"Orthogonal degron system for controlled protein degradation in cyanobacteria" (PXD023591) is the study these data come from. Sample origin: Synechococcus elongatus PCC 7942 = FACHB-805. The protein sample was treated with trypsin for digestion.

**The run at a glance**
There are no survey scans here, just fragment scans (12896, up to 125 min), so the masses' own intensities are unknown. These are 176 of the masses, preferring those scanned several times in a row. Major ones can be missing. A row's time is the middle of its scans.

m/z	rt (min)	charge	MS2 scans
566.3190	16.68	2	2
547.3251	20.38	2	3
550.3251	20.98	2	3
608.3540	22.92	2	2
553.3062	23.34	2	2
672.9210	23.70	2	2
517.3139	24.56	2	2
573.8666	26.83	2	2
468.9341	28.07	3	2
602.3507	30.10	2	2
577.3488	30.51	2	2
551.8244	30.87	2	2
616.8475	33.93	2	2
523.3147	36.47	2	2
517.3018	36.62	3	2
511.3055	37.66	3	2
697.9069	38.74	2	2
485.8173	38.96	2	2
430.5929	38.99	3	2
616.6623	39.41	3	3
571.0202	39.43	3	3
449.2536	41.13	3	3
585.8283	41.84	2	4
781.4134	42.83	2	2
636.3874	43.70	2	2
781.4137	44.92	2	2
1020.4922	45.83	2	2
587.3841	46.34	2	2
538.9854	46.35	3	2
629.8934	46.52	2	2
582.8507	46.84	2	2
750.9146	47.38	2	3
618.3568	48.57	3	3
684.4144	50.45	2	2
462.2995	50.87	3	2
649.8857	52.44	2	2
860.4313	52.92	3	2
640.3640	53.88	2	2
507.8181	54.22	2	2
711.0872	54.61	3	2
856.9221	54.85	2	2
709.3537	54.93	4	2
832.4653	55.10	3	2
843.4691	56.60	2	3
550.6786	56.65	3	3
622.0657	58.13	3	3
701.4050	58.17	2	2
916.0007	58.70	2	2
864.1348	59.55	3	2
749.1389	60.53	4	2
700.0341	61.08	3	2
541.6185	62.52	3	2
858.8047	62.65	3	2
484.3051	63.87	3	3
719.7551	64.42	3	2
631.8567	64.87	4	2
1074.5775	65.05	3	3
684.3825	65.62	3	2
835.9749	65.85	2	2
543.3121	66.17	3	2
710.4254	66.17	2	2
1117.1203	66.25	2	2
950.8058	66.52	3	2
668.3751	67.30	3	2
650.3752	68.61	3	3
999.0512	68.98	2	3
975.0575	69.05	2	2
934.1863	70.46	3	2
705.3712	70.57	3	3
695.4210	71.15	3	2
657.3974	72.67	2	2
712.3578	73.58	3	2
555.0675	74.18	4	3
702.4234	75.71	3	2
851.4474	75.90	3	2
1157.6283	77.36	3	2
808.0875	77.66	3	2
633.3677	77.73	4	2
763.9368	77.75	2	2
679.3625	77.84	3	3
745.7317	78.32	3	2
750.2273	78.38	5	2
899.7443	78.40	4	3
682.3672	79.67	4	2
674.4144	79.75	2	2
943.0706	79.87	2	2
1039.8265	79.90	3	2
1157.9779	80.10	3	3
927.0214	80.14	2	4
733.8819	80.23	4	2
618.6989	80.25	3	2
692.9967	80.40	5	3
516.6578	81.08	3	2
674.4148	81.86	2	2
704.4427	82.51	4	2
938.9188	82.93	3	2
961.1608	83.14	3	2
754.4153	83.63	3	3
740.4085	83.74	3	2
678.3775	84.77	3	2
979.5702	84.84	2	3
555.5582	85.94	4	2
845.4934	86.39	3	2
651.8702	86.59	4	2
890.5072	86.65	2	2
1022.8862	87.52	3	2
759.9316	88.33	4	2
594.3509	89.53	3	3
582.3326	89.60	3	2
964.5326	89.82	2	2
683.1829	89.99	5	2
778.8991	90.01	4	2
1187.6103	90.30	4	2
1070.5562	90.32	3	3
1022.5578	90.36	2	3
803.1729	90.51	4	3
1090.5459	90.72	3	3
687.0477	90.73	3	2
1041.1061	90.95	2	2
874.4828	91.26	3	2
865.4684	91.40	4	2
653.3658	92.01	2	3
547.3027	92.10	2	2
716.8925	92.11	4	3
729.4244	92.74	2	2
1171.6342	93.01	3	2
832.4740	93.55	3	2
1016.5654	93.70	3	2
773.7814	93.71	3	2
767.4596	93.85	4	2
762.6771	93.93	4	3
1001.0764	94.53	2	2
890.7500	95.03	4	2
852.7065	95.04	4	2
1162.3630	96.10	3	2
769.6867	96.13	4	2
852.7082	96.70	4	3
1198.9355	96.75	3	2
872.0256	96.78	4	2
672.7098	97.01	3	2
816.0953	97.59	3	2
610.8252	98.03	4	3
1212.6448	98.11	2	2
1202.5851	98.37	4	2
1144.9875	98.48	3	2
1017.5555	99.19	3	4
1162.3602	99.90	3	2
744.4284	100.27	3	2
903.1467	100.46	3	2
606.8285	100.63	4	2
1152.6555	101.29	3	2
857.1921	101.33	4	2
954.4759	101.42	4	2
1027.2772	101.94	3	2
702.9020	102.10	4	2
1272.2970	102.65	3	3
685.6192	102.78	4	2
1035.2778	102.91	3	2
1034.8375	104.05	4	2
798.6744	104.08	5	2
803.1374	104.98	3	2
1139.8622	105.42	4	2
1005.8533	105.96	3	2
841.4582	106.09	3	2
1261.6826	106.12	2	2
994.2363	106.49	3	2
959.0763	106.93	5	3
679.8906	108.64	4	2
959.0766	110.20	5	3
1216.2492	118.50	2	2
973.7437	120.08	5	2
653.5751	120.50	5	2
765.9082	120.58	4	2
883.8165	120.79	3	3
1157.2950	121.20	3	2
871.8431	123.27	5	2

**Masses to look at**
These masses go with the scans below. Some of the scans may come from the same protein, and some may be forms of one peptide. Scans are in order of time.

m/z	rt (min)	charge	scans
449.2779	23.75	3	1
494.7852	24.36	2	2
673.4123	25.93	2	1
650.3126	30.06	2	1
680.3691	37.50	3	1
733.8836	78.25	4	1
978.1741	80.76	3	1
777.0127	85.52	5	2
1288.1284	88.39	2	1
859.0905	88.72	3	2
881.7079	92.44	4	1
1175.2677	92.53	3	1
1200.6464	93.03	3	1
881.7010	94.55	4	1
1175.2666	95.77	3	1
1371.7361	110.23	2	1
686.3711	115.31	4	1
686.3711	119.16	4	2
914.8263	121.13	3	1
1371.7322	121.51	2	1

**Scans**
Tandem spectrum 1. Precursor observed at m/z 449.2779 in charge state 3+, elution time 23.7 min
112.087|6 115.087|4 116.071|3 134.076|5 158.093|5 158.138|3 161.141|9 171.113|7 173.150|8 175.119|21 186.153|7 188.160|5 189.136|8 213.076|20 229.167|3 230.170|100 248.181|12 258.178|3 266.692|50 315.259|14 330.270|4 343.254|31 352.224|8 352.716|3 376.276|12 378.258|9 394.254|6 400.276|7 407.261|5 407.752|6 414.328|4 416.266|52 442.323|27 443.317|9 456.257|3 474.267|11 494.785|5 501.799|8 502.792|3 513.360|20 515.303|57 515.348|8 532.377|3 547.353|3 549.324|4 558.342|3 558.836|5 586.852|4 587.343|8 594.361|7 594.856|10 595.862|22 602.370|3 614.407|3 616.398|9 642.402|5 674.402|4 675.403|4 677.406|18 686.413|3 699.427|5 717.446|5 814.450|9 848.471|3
Best candidate: (tmt)-LGDPTTRK(tmt) [0.99]
Assigned peaks:
- y1, 376.276
- y2, 532.377
- y2^2, 266.692
- y5^2, 416.266
- b1, 343.254
- b2, 400.276
- b3, 515.303
- b6, 814.450
- y2-NH3, 515.348
- y2-NH3^2, 258.178
- y3-NH3, 616.398
- y4-NH3, 717.446
- y5-H2O^2, 407.261
- y5-NH3^2, 407.752
- a1, 315.259
- internal PTTR, 456.257
- immonium R-NH3, 112.087
- whole tag, 230.170

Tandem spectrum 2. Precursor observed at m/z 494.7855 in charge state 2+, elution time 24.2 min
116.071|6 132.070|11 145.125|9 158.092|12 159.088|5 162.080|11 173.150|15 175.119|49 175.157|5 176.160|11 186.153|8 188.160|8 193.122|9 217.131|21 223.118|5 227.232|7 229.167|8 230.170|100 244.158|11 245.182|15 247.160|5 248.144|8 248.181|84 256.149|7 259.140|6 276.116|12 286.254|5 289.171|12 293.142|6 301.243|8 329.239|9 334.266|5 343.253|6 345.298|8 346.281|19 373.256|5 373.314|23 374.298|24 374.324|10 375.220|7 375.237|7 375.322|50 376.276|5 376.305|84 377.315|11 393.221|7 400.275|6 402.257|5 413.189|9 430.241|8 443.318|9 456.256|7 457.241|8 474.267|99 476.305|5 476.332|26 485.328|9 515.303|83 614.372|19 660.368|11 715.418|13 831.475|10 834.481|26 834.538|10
Relative to scan 1, this peptide measures about 357.26 Da lighter. Recurring here: that scan's b1, b2 and b3. Moved by the same mass: scan 1's y2 to 175.119 (y1 here).
Best candidate: (tmt)-LGDPTTR [0.98]
Assigned peaks:
- y1, 175.119
- y4, 474.267
- b1, 343.253
- b2, 400.275
- b3, 515.303
- y1-NH3, 158.092
- y2-NH3, 259.140
- y4-H2O, 456.256
- y4-NH3, 457.241
- whole tag, 230.170

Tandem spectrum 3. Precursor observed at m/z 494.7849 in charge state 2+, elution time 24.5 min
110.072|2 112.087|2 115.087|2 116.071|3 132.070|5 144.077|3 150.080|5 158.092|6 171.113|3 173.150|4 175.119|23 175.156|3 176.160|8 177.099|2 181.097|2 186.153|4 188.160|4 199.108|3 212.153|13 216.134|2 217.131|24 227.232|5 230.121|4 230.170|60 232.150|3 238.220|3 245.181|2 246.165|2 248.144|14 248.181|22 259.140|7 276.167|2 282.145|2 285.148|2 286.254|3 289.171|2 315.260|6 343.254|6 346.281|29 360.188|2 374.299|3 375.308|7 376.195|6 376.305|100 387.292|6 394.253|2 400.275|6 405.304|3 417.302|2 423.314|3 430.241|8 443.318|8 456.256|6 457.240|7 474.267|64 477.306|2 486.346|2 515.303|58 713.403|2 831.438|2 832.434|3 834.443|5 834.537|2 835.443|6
The same precursor as scan 2 and at about the same time. Recurring here: scan 2's b1, b2, b3, y1 and y4.
Best candidate: (tmt)-LGDPTTR [0.99]
Assigned peaks:
- y1, 175.119
- y2, 276.167
- y4, 474.267
- b1, 343.254
- b2, 400.275
- b3, 515.303
- b5, 713.403
- y1-NH3, 158.092
- y2-NH3, 259.140
- y3-NH3, 360.188
- y4-H2O, 456.256
- y4-NH3, 457.240
- a1, 315.260
- immonium R-NH3, 112.087
- whole tag, 230.170

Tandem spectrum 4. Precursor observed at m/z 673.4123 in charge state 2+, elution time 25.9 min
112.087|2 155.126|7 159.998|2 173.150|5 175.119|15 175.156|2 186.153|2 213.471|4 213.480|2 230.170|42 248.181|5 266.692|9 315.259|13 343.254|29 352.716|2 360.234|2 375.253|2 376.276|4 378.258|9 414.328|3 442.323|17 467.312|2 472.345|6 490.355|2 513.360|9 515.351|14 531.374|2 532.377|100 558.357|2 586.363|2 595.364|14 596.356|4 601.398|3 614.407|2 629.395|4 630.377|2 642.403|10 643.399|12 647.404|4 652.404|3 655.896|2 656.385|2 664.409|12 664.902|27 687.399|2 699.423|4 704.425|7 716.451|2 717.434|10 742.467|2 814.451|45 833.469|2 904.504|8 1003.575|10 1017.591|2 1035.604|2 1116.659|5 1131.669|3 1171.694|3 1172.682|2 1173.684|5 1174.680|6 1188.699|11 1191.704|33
Best candidate: (tmt)-LGDPTTRK(tmt) [0.35]
Assigned peaks:
- y1, 376.276
- y2, 532.377
- y7, 1003.575
- b1, 343.254
- b6, 814.451
- y2-NH3, 515.351
- a1, 315.259
- precursor-H2O^2, 664.409
- precursor-NH3^2, 664.902
- immonium R-NH3, 112.087
- whole tag, 230.170

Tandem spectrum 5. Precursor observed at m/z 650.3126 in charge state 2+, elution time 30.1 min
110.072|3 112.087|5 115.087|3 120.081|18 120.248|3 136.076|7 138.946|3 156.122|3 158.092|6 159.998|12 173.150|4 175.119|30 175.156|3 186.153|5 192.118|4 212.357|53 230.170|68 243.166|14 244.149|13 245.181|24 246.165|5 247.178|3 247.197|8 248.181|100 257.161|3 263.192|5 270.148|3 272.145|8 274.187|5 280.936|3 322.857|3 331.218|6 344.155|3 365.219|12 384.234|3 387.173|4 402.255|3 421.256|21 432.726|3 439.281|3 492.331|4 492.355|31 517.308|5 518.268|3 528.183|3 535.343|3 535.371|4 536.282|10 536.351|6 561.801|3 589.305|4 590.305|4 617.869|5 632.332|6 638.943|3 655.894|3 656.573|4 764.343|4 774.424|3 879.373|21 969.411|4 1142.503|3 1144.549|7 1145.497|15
Best candidate: (tmt)-TAC(cam)SDDFVR [0.99]
Assigned peaks:
- y1, 175.119
- y2, 274.187
- y3, 421.256
- y4, 536.282
- y8, 969.411
- b1, 331.218
- b2, 402.255
- b5, 764.343
- b6, 879.373
- y1-NH3, 158.092
- y2-NH3, 257.161
- y4-H2O, 518.268
- immonium R-NH3, 112.087
- immonium F, 120.081
- whole tag, 230.170

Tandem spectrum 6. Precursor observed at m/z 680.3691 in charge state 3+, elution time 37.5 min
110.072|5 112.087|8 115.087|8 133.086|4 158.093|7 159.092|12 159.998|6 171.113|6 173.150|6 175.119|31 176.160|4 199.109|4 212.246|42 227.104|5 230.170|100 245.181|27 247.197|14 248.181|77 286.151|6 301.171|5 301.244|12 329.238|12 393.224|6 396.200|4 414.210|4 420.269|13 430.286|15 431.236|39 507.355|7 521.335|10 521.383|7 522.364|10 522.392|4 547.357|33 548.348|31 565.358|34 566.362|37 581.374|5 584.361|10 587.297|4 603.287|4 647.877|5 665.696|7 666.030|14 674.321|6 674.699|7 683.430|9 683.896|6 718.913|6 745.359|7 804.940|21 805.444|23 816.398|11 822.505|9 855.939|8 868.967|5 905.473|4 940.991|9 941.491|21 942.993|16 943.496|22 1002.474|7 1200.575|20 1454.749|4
Best candidate: (tmt)-VTPGVRPTWAAAGDQQR [0.99]
Assigned peaks:
- y1, 175.119
- y3, 431.236
- y5, 603.287
- y6, 674.321
- y7, 745.359
- y8, 816.398
- y9, 1002.474
- y11, 1200.575
- y16^2, 855.939
- b1, 329.238
- b2, 430.286
- b4, 584.361
- b5, 683.430
- b6^2, 420.269
- b10^2, 647.877
- b12^2, 718.913
- b14^2, 804.940
- b15^2, 868.967
- y1-NH3, 158.093
- y2-NH3, 286.151
- y3-NH3, 414.210
- b6-NH3, 822.505
- a1, 301.244
- precursor-NH3^3, 674.699
- immonium R-NH3, 112.087
- immonium W, 159.092
- whole tag, 230.170
- b14^2+i, 805.444

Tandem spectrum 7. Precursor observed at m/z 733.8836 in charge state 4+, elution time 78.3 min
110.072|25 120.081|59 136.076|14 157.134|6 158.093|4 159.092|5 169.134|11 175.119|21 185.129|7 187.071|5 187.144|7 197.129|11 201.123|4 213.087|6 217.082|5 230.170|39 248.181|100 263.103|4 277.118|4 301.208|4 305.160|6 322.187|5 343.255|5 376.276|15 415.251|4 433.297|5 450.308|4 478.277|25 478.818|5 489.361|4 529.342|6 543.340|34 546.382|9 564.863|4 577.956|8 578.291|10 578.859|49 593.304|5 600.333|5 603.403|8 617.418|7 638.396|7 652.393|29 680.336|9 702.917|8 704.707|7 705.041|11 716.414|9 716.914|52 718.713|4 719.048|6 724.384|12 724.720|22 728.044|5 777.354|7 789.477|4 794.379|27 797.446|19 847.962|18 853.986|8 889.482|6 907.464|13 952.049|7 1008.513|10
Best candidate: (tmt)-K(tmt)AQLGEAFEFDTETLNSDGVFR [0.99]
Assigned peaks:
- y1, 175.119
- y2, 322.187
- y4, 478.277
- y5, 593.304
- y6, 680.336
- y7, 794.379
- y8, 907.464
- y9, 1008.513
- b4^2, 450.308
- b5^2, 478.818
- b6^2, 543.340
- b7^2, 578.859
- b8^2, 652.393
- b9^2, 716.914
- b11^2, 847.962
- y1-NH3, 158.093
- y2-NH3, 305.160
- y7-NH3, 777.354
- b12-H2O^2, 889.482
- internal GE, 187.071
- internal DT, 217.082
- internal FD, 263.103
- internal FE, 277.118
- immonium F, 120.081
- whole tag, 230.170

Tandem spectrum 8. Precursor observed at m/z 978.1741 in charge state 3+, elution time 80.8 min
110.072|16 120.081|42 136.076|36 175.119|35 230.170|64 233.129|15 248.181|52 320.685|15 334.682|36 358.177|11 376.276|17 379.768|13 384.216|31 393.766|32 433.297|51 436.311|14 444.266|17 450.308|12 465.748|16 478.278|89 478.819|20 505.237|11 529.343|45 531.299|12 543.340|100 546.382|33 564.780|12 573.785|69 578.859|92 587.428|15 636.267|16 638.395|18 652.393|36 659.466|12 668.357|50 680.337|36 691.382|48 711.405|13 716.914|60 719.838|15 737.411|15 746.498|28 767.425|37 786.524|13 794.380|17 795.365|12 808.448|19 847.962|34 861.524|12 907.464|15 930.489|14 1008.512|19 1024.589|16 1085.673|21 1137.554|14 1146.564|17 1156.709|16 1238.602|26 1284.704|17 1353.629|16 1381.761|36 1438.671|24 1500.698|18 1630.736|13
The same neutral mass as scan 7, in a different charge state, but 3 min later. Shared peaks include that scan's b9^2, b11^2, y1, y4, y6, y7, y8 and y9.
Best candidate: (tmt)-K(tmt)AQLGEAFEFDTETLNSDGVFR [0.99]
Assigned peaks:
- y1, 175.119
- y4, 478.278
- y6, 680.337
- y7, 794.380
- y8, 907.464
- y9, 1008.512
- y10, 1137.554
- y11, 1238.602
- y12, 1353.629
- y13, 1500.698
- b1, 587.428
- b3, 786.524
- b3^2, 393.766
- b4^2, 450.308
- b5^2, 478.819
- b6, 1085.673
- b6^2, 543.340
- b7, 1156.709
- b7^2, 578.859
- b8^2, 652.393
- b9^2, 716.914
- b11^2, 847.962
- immonium F, 120.081
- whole tag, 230.170

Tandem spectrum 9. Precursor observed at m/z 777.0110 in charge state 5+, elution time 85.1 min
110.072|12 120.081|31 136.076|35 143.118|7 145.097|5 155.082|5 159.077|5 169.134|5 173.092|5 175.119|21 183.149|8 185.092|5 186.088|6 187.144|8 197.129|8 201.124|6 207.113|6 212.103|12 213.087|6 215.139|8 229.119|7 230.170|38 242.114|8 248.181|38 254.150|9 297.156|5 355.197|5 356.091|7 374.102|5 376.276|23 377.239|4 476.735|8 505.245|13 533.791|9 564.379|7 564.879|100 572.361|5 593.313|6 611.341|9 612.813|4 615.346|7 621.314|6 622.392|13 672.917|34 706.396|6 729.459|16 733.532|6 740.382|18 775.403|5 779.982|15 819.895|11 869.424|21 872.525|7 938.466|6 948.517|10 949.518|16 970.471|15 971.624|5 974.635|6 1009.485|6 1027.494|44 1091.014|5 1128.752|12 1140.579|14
Best candidate: (tmt)-FSFEETGITASFYGGSLNGQTITDPAQVK(tmt)K(tmt) [0.90]
Assigned peaks:
- y1, 376.276
- y2, 733.532
- y6, 1128.752
- y6^2, 564.879
- y7^2, 622.392
- y8^2, 672.917
- y9^2, 729.459
- y10^2, 779.982
- y12^2, 872.525
- b1, 377.239
- b3, 611.341
- b4, 740.382
- b5, 869.424
- b6, 970.471
- b7, 1027.494
- b8, 1140.579
- b7-H2O, 1009.485
- internal TA-CO, 145.097
- internal TA-H2O, 155.082
- internal TG, 159.077
- internal TA, 173.092
- internal DP-CO, 185.092
- internal GQ, 186.088
- internal IT-CO, 187.144
- internal IT-H2O, 197.129
- internal SL, 201.124
- internal DP, 213.087
- internal IT, 215.139
- internal PAQ, 297.156
- immonium F, 120.081
- immonium Y, 136.076
- whole tag, 230.170

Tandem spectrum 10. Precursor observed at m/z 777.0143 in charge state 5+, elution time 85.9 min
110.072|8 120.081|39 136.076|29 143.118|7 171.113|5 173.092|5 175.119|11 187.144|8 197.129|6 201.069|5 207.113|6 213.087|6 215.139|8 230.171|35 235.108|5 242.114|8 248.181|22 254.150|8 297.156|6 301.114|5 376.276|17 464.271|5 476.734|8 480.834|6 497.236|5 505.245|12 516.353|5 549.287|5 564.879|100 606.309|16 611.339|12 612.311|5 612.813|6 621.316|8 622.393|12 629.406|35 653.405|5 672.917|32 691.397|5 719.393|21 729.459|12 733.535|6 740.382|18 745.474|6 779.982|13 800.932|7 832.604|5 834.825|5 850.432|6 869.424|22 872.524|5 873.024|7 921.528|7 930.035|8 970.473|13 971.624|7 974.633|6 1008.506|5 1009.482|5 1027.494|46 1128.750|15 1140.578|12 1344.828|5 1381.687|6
The same precursor as scan 9. Shared peaks include that scan's y2, y6, y6^2, y7^2, y8^2, y9^2, y10^2 and y12^2.
Best candidate: (tmt)-FSFEETGITASFYGGSLNGQTITDPAQVK(tmt)K(tmt) [0.99]
Assigned peaks:
- y1, 376.276
- y2, 733.535
- y3, 832.604
- y4^2, 480.834
- y5^2, 516.353
- y6, 1128.750
- y6^2, 564.879
- y7^2, 622.393
- y8, 1344.828
- y8^2, 672.917
- y9^2, 729.459
- y10^2, 779.982
- y12^2, 872.524
- b2, 464.271
- b3, 611.339
- b4, 740.382
- b5, 869.424
- b6, 970.473
- b7, 1027.494
- b8, 1140.578
- b7-H2O, 1009.482
- b11-H2O, 1381.687
- internal GI-CO, 143.118
- internal GI, 171.113
- internal TA, 173.092
- internal IT-CO, 187.144
- internal IT-H2O, 197.129
- internal SF-CO, 207.113
- internal DP, 213.087
- internal IT, 215.139
- internal SF, 235.108
- internal PAQ, 297.156
- immonium F, 120.081
- immonium Y, 136.076
- whole tag, 230.171
- y12^2+i, 873.024

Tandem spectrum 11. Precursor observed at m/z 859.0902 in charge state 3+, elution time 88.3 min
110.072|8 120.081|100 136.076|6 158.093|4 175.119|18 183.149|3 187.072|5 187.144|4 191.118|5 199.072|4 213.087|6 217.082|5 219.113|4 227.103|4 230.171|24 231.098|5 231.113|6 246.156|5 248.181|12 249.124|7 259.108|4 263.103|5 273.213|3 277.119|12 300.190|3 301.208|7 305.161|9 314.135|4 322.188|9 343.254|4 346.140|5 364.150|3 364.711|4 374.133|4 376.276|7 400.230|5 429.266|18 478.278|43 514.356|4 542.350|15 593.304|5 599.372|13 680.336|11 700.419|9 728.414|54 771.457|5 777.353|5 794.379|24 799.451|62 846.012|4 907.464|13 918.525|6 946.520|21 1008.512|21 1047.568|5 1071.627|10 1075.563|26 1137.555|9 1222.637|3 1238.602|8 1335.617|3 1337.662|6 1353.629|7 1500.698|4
Relative to scan 8, the neutral mass is about 357.25 Da lighter. The peaks in common include scan 8's y6, y7, y8, y9, y10, y11, y12 and y13. Moved by the same mass: that scan's b3 to 429.266 (b2 here), b6 to 728.414 (b5 here), b7 to 799.451 (b6 here).
Best candidate: (tmt)-AQLGEAFEFDTETLNSDGVFR [0.99]
Assigned peaks:
- y1, 175.119
- y2, 322.188
- y4, 478.278
- y5, 593.304
- y6, 680.336
- y7, 794.379
- y8, 907.464
- y9, 1008.512
- y10, 1137.555
- y11, 1238.602
- y12, 1353.629
- y13, 1500.698
- b1, 301.208
- b2, 429.266
- b3, 542.350
- b4, 599.372
- b5, 728.414
- b6, 799.451
- b7, 946.520
- b8, 1075.563
- b9, 1222.637
- b10, 1337.662
- y1-NH3, 158.093
- y2-NH3, 305.161
- y7-NH3, 777.353
- y12-H2O, 1335.617
- a1, 273.213
- a3, 514.356
- a5, 700.419
- a6, 771.457
- a7, 918.525
- a8, 1047.568
- internal GE, 187.072
- internal AF-CO, 191.118
- internal DT-H2O, 199.072
- internal TE-H2O, 213.087
- internal DT, 217.082
- internal AF, 219.113
- internal TE, 231.098
- internal FE-CO, 249.124
- internal FE-H2O, 259.108
- internal FD, 263.103
- internal FE, 277.119
- internal FDT-H2O, 346.140
- internal FDT, 364.150
- internal NSDG, 374.133
- immonium F, 120.081
- whole tag, 230.171

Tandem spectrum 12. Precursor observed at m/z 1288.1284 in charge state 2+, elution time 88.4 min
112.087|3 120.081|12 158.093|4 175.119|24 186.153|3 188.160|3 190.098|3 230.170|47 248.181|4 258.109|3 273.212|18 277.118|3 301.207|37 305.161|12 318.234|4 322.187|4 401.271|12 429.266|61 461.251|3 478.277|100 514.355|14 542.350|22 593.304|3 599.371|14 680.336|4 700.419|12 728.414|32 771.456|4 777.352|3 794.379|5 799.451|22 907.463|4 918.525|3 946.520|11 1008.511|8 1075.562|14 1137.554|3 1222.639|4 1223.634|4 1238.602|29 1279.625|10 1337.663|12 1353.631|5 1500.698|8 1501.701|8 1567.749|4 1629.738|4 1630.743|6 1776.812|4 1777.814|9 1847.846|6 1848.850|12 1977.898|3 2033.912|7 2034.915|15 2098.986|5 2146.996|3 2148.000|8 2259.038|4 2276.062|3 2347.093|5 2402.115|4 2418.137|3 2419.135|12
The same neutral mass as scan 11, at another charge and at about the same time. Recurring here: that scan's y6, y7, y8, y9, y10, y11, y12 and y13.
Best candidate: (tmt)-AQLGEAFEFDTETLNSDGVFR [0.99]
Assigned peaks:
- y1, 175.119
- y2, 322.187
- y4, 478.277
- y5, 593.304
- y6, 680.336
- y7, 794.379
- y8, 907.463
- y9, 1008.511
- y10, 1137.554
- y11, 1238.602
- y12, 1353.631
- y13, 1500.698
- y14, 1629.738
- y15, 1776.812
- y16, 1847.846
- y18, 2033.912
- y19, 2146.996
- b1, 301.207
- b2, 429.266
- b3, 542.350
- b4, 599.371
- b5, 728.414
- b6, 799.451
- b7, 946.520
- b8, 1075.562
- b9, 1222.639
- b10, 1337.663
- b12, 1567.749
- y1-NH3, 158.093
- y2-NH3, 305.161
- y4-NH3, 461.251
- y7-NH3, 777.352
- a1, 273.212
- a2, 401.271
- a3, 514.355
- a5, 700.419
- a6, 771.456
- a7, 918.525
- precursor-NH3^2, 1279.625
- internal GEA, 258.109
- internal FE, 277.118
- immonium R-NH3, 112.087
- immonium F, 120.081
- whole tag, 230.170
- b9+i, 1223.634
- y13+i, 1501.701
- y14+i, 1630.743
- y16+i, 1848.850
- y18+i, 2034.915

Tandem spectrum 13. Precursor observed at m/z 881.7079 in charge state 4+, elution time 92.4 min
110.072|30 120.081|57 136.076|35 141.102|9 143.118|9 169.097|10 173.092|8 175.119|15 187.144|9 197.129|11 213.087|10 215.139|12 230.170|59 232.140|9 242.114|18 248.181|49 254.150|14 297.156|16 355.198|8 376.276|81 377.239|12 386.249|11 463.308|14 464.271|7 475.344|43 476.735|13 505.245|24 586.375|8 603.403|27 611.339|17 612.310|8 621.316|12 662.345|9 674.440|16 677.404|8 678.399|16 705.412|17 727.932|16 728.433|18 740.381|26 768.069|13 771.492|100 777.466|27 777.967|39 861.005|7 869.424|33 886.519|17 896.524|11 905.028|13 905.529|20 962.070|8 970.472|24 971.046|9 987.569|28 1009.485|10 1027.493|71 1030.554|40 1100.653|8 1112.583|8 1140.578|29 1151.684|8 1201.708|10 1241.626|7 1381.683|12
Compared with scan 9, this peptide measures about 357.22 Da lighter. Shared peaks include scan 9's b1, b3, b4, b5, b6, b7, b8 and y1.
Best candidate: (tmt)-FSFEETGITASFYGGSLNGQTITDPAQVK(tmt) [0.99]
Assigned peaks:
- y1, 376.276
- y2, 475.344
- y3, 603.403
- y4, 674.440
- y5, 771.492
- y5^2, 386.249
- y6, 886.519
- y7, 987.569
- y8, 1100.653
- y9, 1201.708
- b1, 377.239
- b2, 464.271
- b3, 611.339
- b4, 740.381
- b5, 869.424
- b6, 970.472
- b7, 1027.493
- b8, 1140.578
- b9, 1241.626
- y3-NH3, 586.375
- b7-H2O, 1009.485
- b11-H2O, 1381.683
- a8, 1112.583
- internal PA-CO, 141.102
- internal PA, 169.097
- internal TA, 173.092
- internal IT-CO, 187.144
- internal IT-H2O, 197.129
- internal DP, 213.087
- internal IT, 215.139
- internal PAQ, 297.156
- immonium F, 120.081
- immonium Y, 136.076
- whole tag, 230.170

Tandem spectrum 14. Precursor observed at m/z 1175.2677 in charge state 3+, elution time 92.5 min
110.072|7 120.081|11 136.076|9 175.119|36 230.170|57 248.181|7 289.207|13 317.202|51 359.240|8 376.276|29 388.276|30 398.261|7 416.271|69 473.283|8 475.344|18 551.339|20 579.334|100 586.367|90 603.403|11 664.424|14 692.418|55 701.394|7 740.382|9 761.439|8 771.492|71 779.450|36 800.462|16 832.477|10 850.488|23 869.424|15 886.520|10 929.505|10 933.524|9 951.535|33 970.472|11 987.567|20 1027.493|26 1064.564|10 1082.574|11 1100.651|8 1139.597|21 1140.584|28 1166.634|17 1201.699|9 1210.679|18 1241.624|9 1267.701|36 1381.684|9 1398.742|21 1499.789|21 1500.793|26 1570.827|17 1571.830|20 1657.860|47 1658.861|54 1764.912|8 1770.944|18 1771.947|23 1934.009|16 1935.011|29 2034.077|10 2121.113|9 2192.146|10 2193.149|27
Same neutral mass as scan 13, in a different charge state and at about the same time. Shared peaks include that scan's y1, y2, y3, y5, y6, y7, y8 and y9.
Best candidate: (tmt)-FSFEETGITASFYGGSLNGQTITDPAQVK(tmt) [0.99]
Assigned peaks:
- y1, 376.276
- y2, 475.344
- y3, 603.403
- y5, 771.492
- y6, 886.520
- y7, 987.567
- y8, 1100.651
- y9, 1201.699
- b4, 740.382
- b5, 869.424
- b6, 970.472
- b7, 1027.493
- b8, 1140.584
- b9, 1241.624
- b11-H2O, 1381.684
- immonium F, 120.081
- immonium Y, 136.076
- whole tag, 230.170
Probable co-eluting peptide: (tmt)-SVYISATMGPAIEVDINALR (2+, m/z 1175.14): y1 175.119, y3 359.240, b2 416.271, y4 473.283, b3 579.334, y5 586.367, b4 692.418, y6 701.394, b5 779.450, y7 800.462, b6 850.488, y8 929.505, b7 951.535, b8 1082.574, b9 1139.597, y11 1210.679, y12 1267.701, y13 1398.742, y14 1499.789, y15 1570.827, y16 1657.860, y17 1770.944, y18 1934.009

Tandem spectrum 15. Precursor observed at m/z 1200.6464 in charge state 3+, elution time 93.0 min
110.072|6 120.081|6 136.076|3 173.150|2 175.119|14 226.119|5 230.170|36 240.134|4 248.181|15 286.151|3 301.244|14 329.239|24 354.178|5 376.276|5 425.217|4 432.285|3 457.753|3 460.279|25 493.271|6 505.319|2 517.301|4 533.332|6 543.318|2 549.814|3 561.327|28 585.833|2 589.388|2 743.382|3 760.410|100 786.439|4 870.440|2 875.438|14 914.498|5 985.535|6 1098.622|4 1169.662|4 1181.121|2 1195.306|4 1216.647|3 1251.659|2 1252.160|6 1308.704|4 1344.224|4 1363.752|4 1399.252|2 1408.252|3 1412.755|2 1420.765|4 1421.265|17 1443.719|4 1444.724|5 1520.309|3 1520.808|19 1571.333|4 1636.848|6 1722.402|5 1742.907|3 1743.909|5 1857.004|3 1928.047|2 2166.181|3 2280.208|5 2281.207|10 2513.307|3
Best candidate: (tmt)-VMTPQQAIAAGATYLVVGRPITAADDPAAAFQR [0.90]
Assigned peaks:
- y1, 175.119
- y7, 760.410
- y8, 875.438
- y14, 1443.719
- y25^2, 1251.659
- y30^2, 1520.309
- b1, 329.239
- b2, 460.279
- b3, 561.327
- b5, 786.439
- b6, 914.498
- b7, 985.535
- b8, 1098.622
- b9, 1169.662
- b26^2, 1420.765
- y2-NH3, 286.151
- y7-NH3, 743.382
- b3-H2O, 543.318
- a1, 301.244
- a2, 432.285
- a3, 533.332
- internal PQ, 226.119
- internal PAA, 240.134
- internal PQQ, 354.178
- internal PQQA, 425.217
- immonium F, 120.081
- immonium Y, 136.076
- whole tag, 230.170
- y25^2+i, 1252.160
- y14+i, 1444.724

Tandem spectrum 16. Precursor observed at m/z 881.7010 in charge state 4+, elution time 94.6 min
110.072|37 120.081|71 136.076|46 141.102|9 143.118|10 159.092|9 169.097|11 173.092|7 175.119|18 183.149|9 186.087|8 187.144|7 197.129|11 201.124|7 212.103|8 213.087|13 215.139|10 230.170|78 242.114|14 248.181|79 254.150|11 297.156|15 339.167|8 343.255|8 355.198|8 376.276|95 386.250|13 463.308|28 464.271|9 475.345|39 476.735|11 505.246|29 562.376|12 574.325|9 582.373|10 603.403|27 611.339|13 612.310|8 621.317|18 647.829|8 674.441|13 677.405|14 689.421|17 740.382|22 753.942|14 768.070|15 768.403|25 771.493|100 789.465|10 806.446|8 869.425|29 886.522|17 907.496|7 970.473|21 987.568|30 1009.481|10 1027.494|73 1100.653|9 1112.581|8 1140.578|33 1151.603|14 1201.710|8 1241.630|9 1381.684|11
Same neutral mass as scan 14, in a different charge state, but 2 min later. Shared peaks include that scan's y1, y2, y3, y5, y6, y7, y8 and y9.
Best candidate: (tmt)-FSFEETGITASFYGGSLNGQTITDPAQVK(tmt) [0.99]
Assigned peaks:
- y1, 376.276
- y2, 475.345
- y3, 603.403
- y4, 674.441
- y5, 771.493
- y5^2, 386.250
- y6, 886.522
- y7, 987.568
- y8, 1100.653
- y9, 1201.710
- b2, 464.271
- b3, 611.339
- b4, 740.382
- b5, 869.425
- b6, 970.473
- b7, 1027.494
- b8, 1140.578
- b9, 1241.630
- b7-H2O, 1009.481
- b11-H2O, 1381.684
- a8, 1112.581
- internal PA-CO, 141.102
- internal PA, 169.097
- internal TA, 173.092
- internal GQ, 186.087
- internal IT-CO, 187.144
- internal IT-H2O, 197.129
- internal SL, 201.124
- internal DP, 213.087
- internal IT, 215.139
- internal PAQ, 297.156
- immonium F, 120.081
- immonium Y, 136.076
- whole tag, 230.170

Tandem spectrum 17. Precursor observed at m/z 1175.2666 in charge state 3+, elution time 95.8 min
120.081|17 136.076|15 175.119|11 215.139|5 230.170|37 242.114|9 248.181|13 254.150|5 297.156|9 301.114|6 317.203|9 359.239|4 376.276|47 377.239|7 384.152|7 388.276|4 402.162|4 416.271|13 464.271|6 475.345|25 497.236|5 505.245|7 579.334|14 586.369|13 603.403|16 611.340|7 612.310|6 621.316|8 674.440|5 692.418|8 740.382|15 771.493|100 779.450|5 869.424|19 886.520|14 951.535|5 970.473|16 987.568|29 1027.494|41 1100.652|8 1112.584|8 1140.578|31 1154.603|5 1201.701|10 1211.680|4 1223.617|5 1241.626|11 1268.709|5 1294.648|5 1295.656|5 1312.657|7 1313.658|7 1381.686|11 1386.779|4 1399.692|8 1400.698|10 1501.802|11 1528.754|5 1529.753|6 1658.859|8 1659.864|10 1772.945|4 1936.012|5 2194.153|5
The same neutral mass as scan 16, at another charge. The peaks in common include scan 16's y2, y3, y4, y5, y6, y7, y8 and y9.
Best candidate: (tmt)-FSFEETGITASFYGGSLNGQTITDPAQVK(tmt) [0.99]
Assigned peaks:
- y1, 376.276
- y2, 475.345
- y3, 603.403
- y4, 674.440
- y5, 771.493
- y6, 886.520
- y7, 987.568
- y8, 1100.652
- y9, 1201.701
- y11, 1386.779
- b1, 377.239
- b2, 464.271
- b3, 611.340
- b4, 740.382
- b5, 869.424
- b6, 970.473
- b7, 1027.494
- b8, 1140.578
- b9, 1241.626
- b10, 1312.657
- b11, 1399.692
- y19-H2O, 2194.153
- b9-H2O, 1223.617
- b10-H2O, 1294.648
- b11-H2O, 1381.686
- b12-H2O, 1528.754
- a8, 1112.584
- internal IT, 215.139
- internal PAQ, 297.156
- immonium F, 120.081
- immonium Y, 136.076
- whole tag, 230.170
- b10-H2O+i, 1295.656
- b10+i, 1313.658
- b11+i, 1400.698
- b12-H2O+i, 1529.753
Probable co-eluting peptide: (tmt)-SVYISATMGPAIEVDINALR (2+, m/z 1175.14): y1 175.119, y3 359.239, b2 416.271, b3 579.334, y5 586.369, b4 692.418, b5 779.450, b7 951.535

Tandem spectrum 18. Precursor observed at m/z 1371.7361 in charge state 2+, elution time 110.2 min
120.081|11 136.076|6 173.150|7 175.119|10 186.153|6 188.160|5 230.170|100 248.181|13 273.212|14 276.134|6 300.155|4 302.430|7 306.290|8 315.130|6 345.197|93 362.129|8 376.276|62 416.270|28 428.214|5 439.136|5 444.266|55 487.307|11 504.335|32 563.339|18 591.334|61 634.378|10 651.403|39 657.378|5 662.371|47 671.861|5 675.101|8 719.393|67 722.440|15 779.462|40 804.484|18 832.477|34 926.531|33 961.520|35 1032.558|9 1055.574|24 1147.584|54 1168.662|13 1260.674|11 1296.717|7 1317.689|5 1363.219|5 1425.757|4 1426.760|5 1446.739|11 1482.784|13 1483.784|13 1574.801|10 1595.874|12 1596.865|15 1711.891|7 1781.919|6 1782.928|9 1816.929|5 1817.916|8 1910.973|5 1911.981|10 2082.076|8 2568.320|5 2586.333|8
Best candidate: (tmt)-DVFAGIEADLGEQIEFGAFQK(tmt) [0.90]
Assigned peaks:
- y1, 376.276
- y2, 504.335
- y3, 651.403
- y4, 722.440
- y5, 779.462
- y6, 926.531
- y7, 1055.574
- y8, 1168.662
- y9, 1296.717
- y10, 1425.757
- y11, 1482.784
- y12, 1595.874
- y14, 1781.919
- y15, 1910.973
- b1, 345.197
- b2, 444.266
- b3, 591.334
- b4, 662.371
- b5, 719.393
- b6, 832.477
- b7, 961.520
- b8, 1032.558
- b9, 1147.584
- b10, 1260.674
- b11, 1317.689
- b12, 1446.739
- b13, 1574.801
- b15, 1816.929
- y2-NH3, 487.307
- y3-NH3, 634.378
- a2, 416.270
- a3, 563.339
- a6, 804.484
- precursor-NH3^2, 1363.219
- internal FQ, 276.134
- internal GIE, 300.155
- internal GEQ, 315.130
- internal LGEQ, 428.214
- immonium F, 120.081
- whole tag, 230.170
- y10+i, 1426.760
- y11+i, 1483.784
- y12+i, 1596.865
- y14+i, 1782.928
- y15+i, 1911.981

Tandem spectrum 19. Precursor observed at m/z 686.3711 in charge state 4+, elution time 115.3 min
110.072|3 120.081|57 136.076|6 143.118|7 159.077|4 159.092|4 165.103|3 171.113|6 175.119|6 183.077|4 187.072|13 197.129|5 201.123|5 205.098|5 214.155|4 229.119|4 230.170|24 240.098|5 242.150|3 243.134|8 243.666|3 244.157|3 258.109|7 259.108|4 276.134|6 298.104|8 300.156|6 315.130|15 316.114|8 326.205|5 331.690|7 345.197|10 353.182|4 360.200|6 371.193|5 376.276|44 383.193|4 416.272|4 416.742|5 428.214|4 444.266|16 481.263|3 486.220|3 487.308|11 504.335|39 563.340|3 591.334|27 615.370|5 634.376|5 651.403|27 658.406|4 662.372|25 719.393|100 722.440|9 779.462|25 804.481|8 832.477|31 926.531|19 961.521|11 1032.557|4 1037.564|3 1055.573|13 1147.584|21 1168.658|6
Same neutral mass as scan 18, at another charge, but 5 min later. Shared peaks include scan 18's y1, y2, y3, y4, y5, y6, y7 and y8.
Best candidate: (tmt)-DVFAGIEADLGEQIEFGAFQK(tmt) [0.90]
Assigned peaks:
- y1, 376.276
- y2, 504.335
- y3, 651.403
- y3^2, 326.205
- y4, 722.440
- y5, 779.462
- y6, 926.531
- y7, 1055.573
- y8, 1168.658
- b1, 345.197
- b2, 444.266
- b3, 591.334
- b4, 662.372
- b5, 719.393
- b6, 832.477
- b7, 961.521
- b8, 1032.557
- b9, 1147.584
- y2-NH3, 487.308
- y2-NH3^2, 244.157
- y3-NH3, 634.376
- y7-H2O, 1037.564
- a2, 416.272
- a3, 563.340
- a6, 804.481
- internal GI-CO, 143.118
- internal AD-CO, 159.077
- internal GI, 171.113
- internal AD, 187.072
- internal DL-CO, 201.123
- internal FG, 205.098
- internal QI-CO, 214.155
- internal DL, 229.119
- internal EQ-H2O, 240.098
- internal QI, 242.150
- internal IE, 243.134
- internal EQ, 258.109
- internal FQ, 276.134
- internal EAD-H2O, 298.104
- internal GIE, 300.156
- internal GEQ, 315.130
- internal EAD, 316.114
- internal EQI-H2O, 353.182
- internal EQI, 371.193
- internal LGEQ, 428.214
- immonium F, 120.081
- whole tag, 230.170

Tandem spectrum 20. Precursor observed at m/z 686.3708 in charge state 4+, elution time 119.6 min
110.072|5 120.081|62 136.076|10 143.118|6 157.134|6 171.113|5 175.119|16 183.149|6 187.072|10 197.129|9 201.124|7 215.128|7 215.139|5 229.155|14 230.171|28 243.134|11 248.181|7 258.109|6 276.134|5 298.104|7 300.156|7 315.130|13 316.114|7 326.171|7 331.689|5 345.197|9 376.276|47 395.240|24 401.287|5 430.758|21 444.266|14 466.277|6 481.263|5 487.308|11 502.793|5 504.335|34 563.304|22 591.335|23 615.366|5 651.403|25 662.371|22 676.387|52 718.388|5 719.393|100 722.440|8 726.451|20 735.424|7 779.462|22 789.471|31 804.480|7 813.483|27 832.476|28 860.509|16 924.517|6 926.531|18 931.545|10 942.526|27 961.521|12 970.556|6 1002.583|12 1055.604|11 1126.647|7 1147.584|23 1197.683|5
The same precursor as scan 19, but 4 min later. The peaks in common include scan 19's b7, b9, y1, y2, y3, y4, y5 and y6.
Best candidate: (tmt)-DVFAGIEADLGEQIEFGAFQK(tmt) [0.99]
Assigned peaks:
- y1, 376.276
- y2, 504.335
- y3, 651.403
- y4, 722.440
- y5, 779.462
- y6, 926.531
- b1, 345.197
- b2, 444.266
- b3, 591.335
- b4, 662.371
- b5, 719.393
- b6, 832.476
- b7, 961.521
- b9, 1147.584
- y2-NH3, 487.308
- a6, 804.480
- internal GI-CO, 143.118
- internal GI, 171.113
- internal AD, 187.072
- internal IE-CO, 215.139
- internal IE, 243.134
- internal EQ, 258.109
- internal FQ, 276.134
- internal EAD-H2O, 298.104
- internal GIE, 300.156
- internal GEQ, 315.130
- internal EAD, 316.114
- immonium F, 120.081
- whole tag, 230.171

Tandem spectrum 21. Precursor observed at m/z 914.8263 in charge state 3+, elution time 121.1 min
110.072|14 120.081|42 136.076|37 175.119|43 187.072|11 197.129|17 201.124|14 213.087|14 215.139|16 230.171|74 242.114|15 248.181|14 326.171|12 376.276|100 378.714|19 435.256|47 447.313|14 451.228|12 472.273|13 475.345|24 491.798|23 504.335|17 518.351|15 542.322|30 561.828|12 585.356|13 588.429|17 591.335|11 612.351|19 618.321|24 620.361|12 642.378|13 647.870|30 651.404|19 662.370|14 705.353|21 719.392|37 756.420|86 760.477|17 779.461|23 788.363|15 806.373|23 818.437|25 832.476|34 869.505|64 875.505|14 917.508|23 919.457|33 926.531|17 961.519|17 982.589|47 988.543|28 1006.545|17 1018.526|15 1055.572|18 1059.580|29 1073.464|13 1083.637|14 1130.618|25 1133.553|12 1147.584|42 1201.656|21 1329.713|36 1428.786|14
The same neutral mass as scan 18, in a different charge state, but 11 min later. The peaks in common include that scan's b7, b9, y1, y2, y3, y5, y6 and y7.
Best candidate: (tmt)-DVFAGIEADLGEQIEFGAFQK(tmt) [0.90]
Assigned peaks:
- y1, 376.276
- y2, 504.335
- y3, 651.404
- y5, 779.461
- y6, 926.531
- y7, 1055.572
- b3, 591.335
- b4, 662.370
- b5, 719.392
- b6, 832.476
- b7, 961.519
- b9, 1147.584
- immonium F, 120.081
- whole tag, 230.171
Probable co-eluting peptide: (tmt)-GANLGNILTGTAVGAAAAAVISGLTGDR (3+, m/z 914.18): y1 175.119, b3 472.273, b4 585.356, y6 618.321, b5 642.378, y7 705.353, b6 756.420, y8 818.437, b7 869.505, y9 917.508, b8 982.589, y10 988.543, y11 1059.580, b9 1083.637, y12 1130.618, y13 1201.656, y15 1329.713, y16 1428.786

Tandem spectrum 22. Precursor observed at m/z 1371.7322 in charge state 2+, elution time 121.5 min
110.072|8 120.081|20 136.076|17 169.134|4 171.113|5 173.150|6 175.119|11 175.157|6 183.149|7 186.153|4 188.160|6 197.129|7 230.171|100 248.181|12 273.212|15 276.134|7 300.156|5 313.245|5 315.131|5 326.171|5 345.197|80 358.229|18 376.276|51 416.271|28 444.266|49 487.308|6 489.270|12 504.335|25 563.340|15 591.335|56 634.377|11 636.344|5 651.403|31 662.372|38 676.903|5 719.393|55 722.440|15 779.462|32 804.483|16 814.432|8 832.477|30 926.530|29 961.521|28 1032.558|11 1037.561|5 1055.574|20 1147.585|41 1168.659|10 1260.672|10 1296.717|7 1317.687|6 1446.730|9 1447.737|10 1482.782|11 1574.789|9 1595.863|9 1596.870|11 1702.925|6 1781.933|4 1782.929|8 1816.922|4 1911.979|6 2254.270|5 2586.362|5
The same neutral mass as scan 20, in a different charge state, but 2 min later. Shared peaks include that scan's b7, b9, y1, y2, y3, y4, y5 and y6.
Best candidate: (tmt)-DVFAGIEADLGEQIEFGAFQK(tmt) [0.99]
Assigned peaks:
- y1, 376.276
- y2, 504.335
- y3, 651.403
- y4, 722.440
- y5, 779.462
- y6, 926.530
- y7, 1055.574
- y8, 1168.659
- y9, 1296.717
- y11, 1482.782
- y12, 1595.863
- y14, 1781.933
- b1, 345.197
- b2, 444.266
- b3, 591.335
- b4, 662.372
- b5, 719.393
- b6, 832.477
- b7, 961.521
- b8, 1032.558
- b9, 1147.585
- b10, 1260.672
- b11, 1317.687
- b12, 1446.730
- b13, 1574.789
- b15, 1816.922
- y2-NH3, 487.308
- y3-NH3, 634.377
- y7-H2O, 1037.561
- a2, 416.271
- a3, 563.340
- a6, 804.483
- internal GI, 171.113
- internal FQ, 276.134
- internal GIE, 300.156
- internal GEQ, 315.131
- immonium F, 120.081
- whole tag, 230.171
- b12+i, 1447.737
- y12+i, 1596.870
- y14+i, 1782.929

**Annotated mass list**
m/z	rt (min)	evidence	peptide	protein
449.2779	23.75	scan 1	(tmt)-LGDPTTRK(tmt)	psbB
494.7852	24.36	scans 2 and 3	(tmt)-LGDPTTR	psbB
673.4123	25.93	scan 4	(tmt)-LGDPTTRK(tmt) (only a guess)	psbB, if the peptide is right
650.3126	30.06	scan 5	(tmt)-TAC(cam)SDDFVR	pyrF
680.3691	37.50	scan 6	(tmt)-VTPGVRPTWAAAGDQQR	pyrF
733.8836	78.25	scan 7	(tmt)-K(tmt)AQLGEAFEFDTETLNSDGVFR	psbB
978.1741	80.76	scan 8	(tmt)-K(tmt)AQLGEAFEFDTETLNSDGVFR	psbB
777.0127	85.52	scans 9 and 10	(tmt)-FSFEETGITASFYGGSLNGQTITDPAQVK(tmt)K(tmt)	psbB
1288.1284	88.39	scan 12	(tmt)-AQLGEAFEFDTETLNSDGVFR	psbB
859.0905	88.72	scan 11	(tmt)-AQLGEAFEFDTETLNSDGVFR	psbB
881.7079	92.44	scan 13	(tmt)-FSFEETGITASFYGGSLNGQTITDPAQVK(tmt)	psbB
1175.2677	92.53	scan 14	(tmt)-FSFEETGITASFYGGSLNGQTITDPAQVK(tmt)	psbB
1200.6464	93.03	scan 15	(tmt)-VMTPQQAIAAGATYLVVGRPITAADDPAAAFQR	pyrF
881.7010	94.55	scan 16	(tmt)-FSFEETGITASFYGGSLNGQTITDPAQVK(tmt)	psbB
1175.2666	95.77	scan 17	(tmt)-FSFEETGITASFYGGSLNGQTITDPAQVK(tmt)	psbB
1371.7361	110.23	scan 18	(tmt)-DVFAGIEADLGEQIEFGAFQK(tmt)	psbB
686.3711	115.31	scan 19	(tmt)-DVFAGIEADLGEQIEFGAFQK(tmt)	psbB
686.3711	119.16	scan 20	(tmt)-DVFAGIEADLGEQIEFGAFQK(tmt)	psbB
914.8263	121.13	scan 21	(tmt)-DVFAGIEADLGEQIEFGAFQK(tmt)	psbB
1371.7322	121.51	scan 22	(tmt)-DVFAGIEADLGEQIEFGAFQK(tmt)	psbB

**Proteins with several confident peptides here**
- Scans 1, 2, 3, 7, 8, 9, 10, 11, 12, 13, 14, 16, 17, 18, 19, 20, 21 and 22: 7 peptides of Photosystem II CP47 reaction center protein (psbB, P31094). These scans cover residues 390-419, 423-444 and 477-505 of its 508 residues. Scan 4 may belong here too.
- Scans 5, 6 and 15: 3 peptides of Orotidine 5'-phosphate decarboxylase (pyrF, Q31K20). These scans cover residues 175-233 of its 240 residues.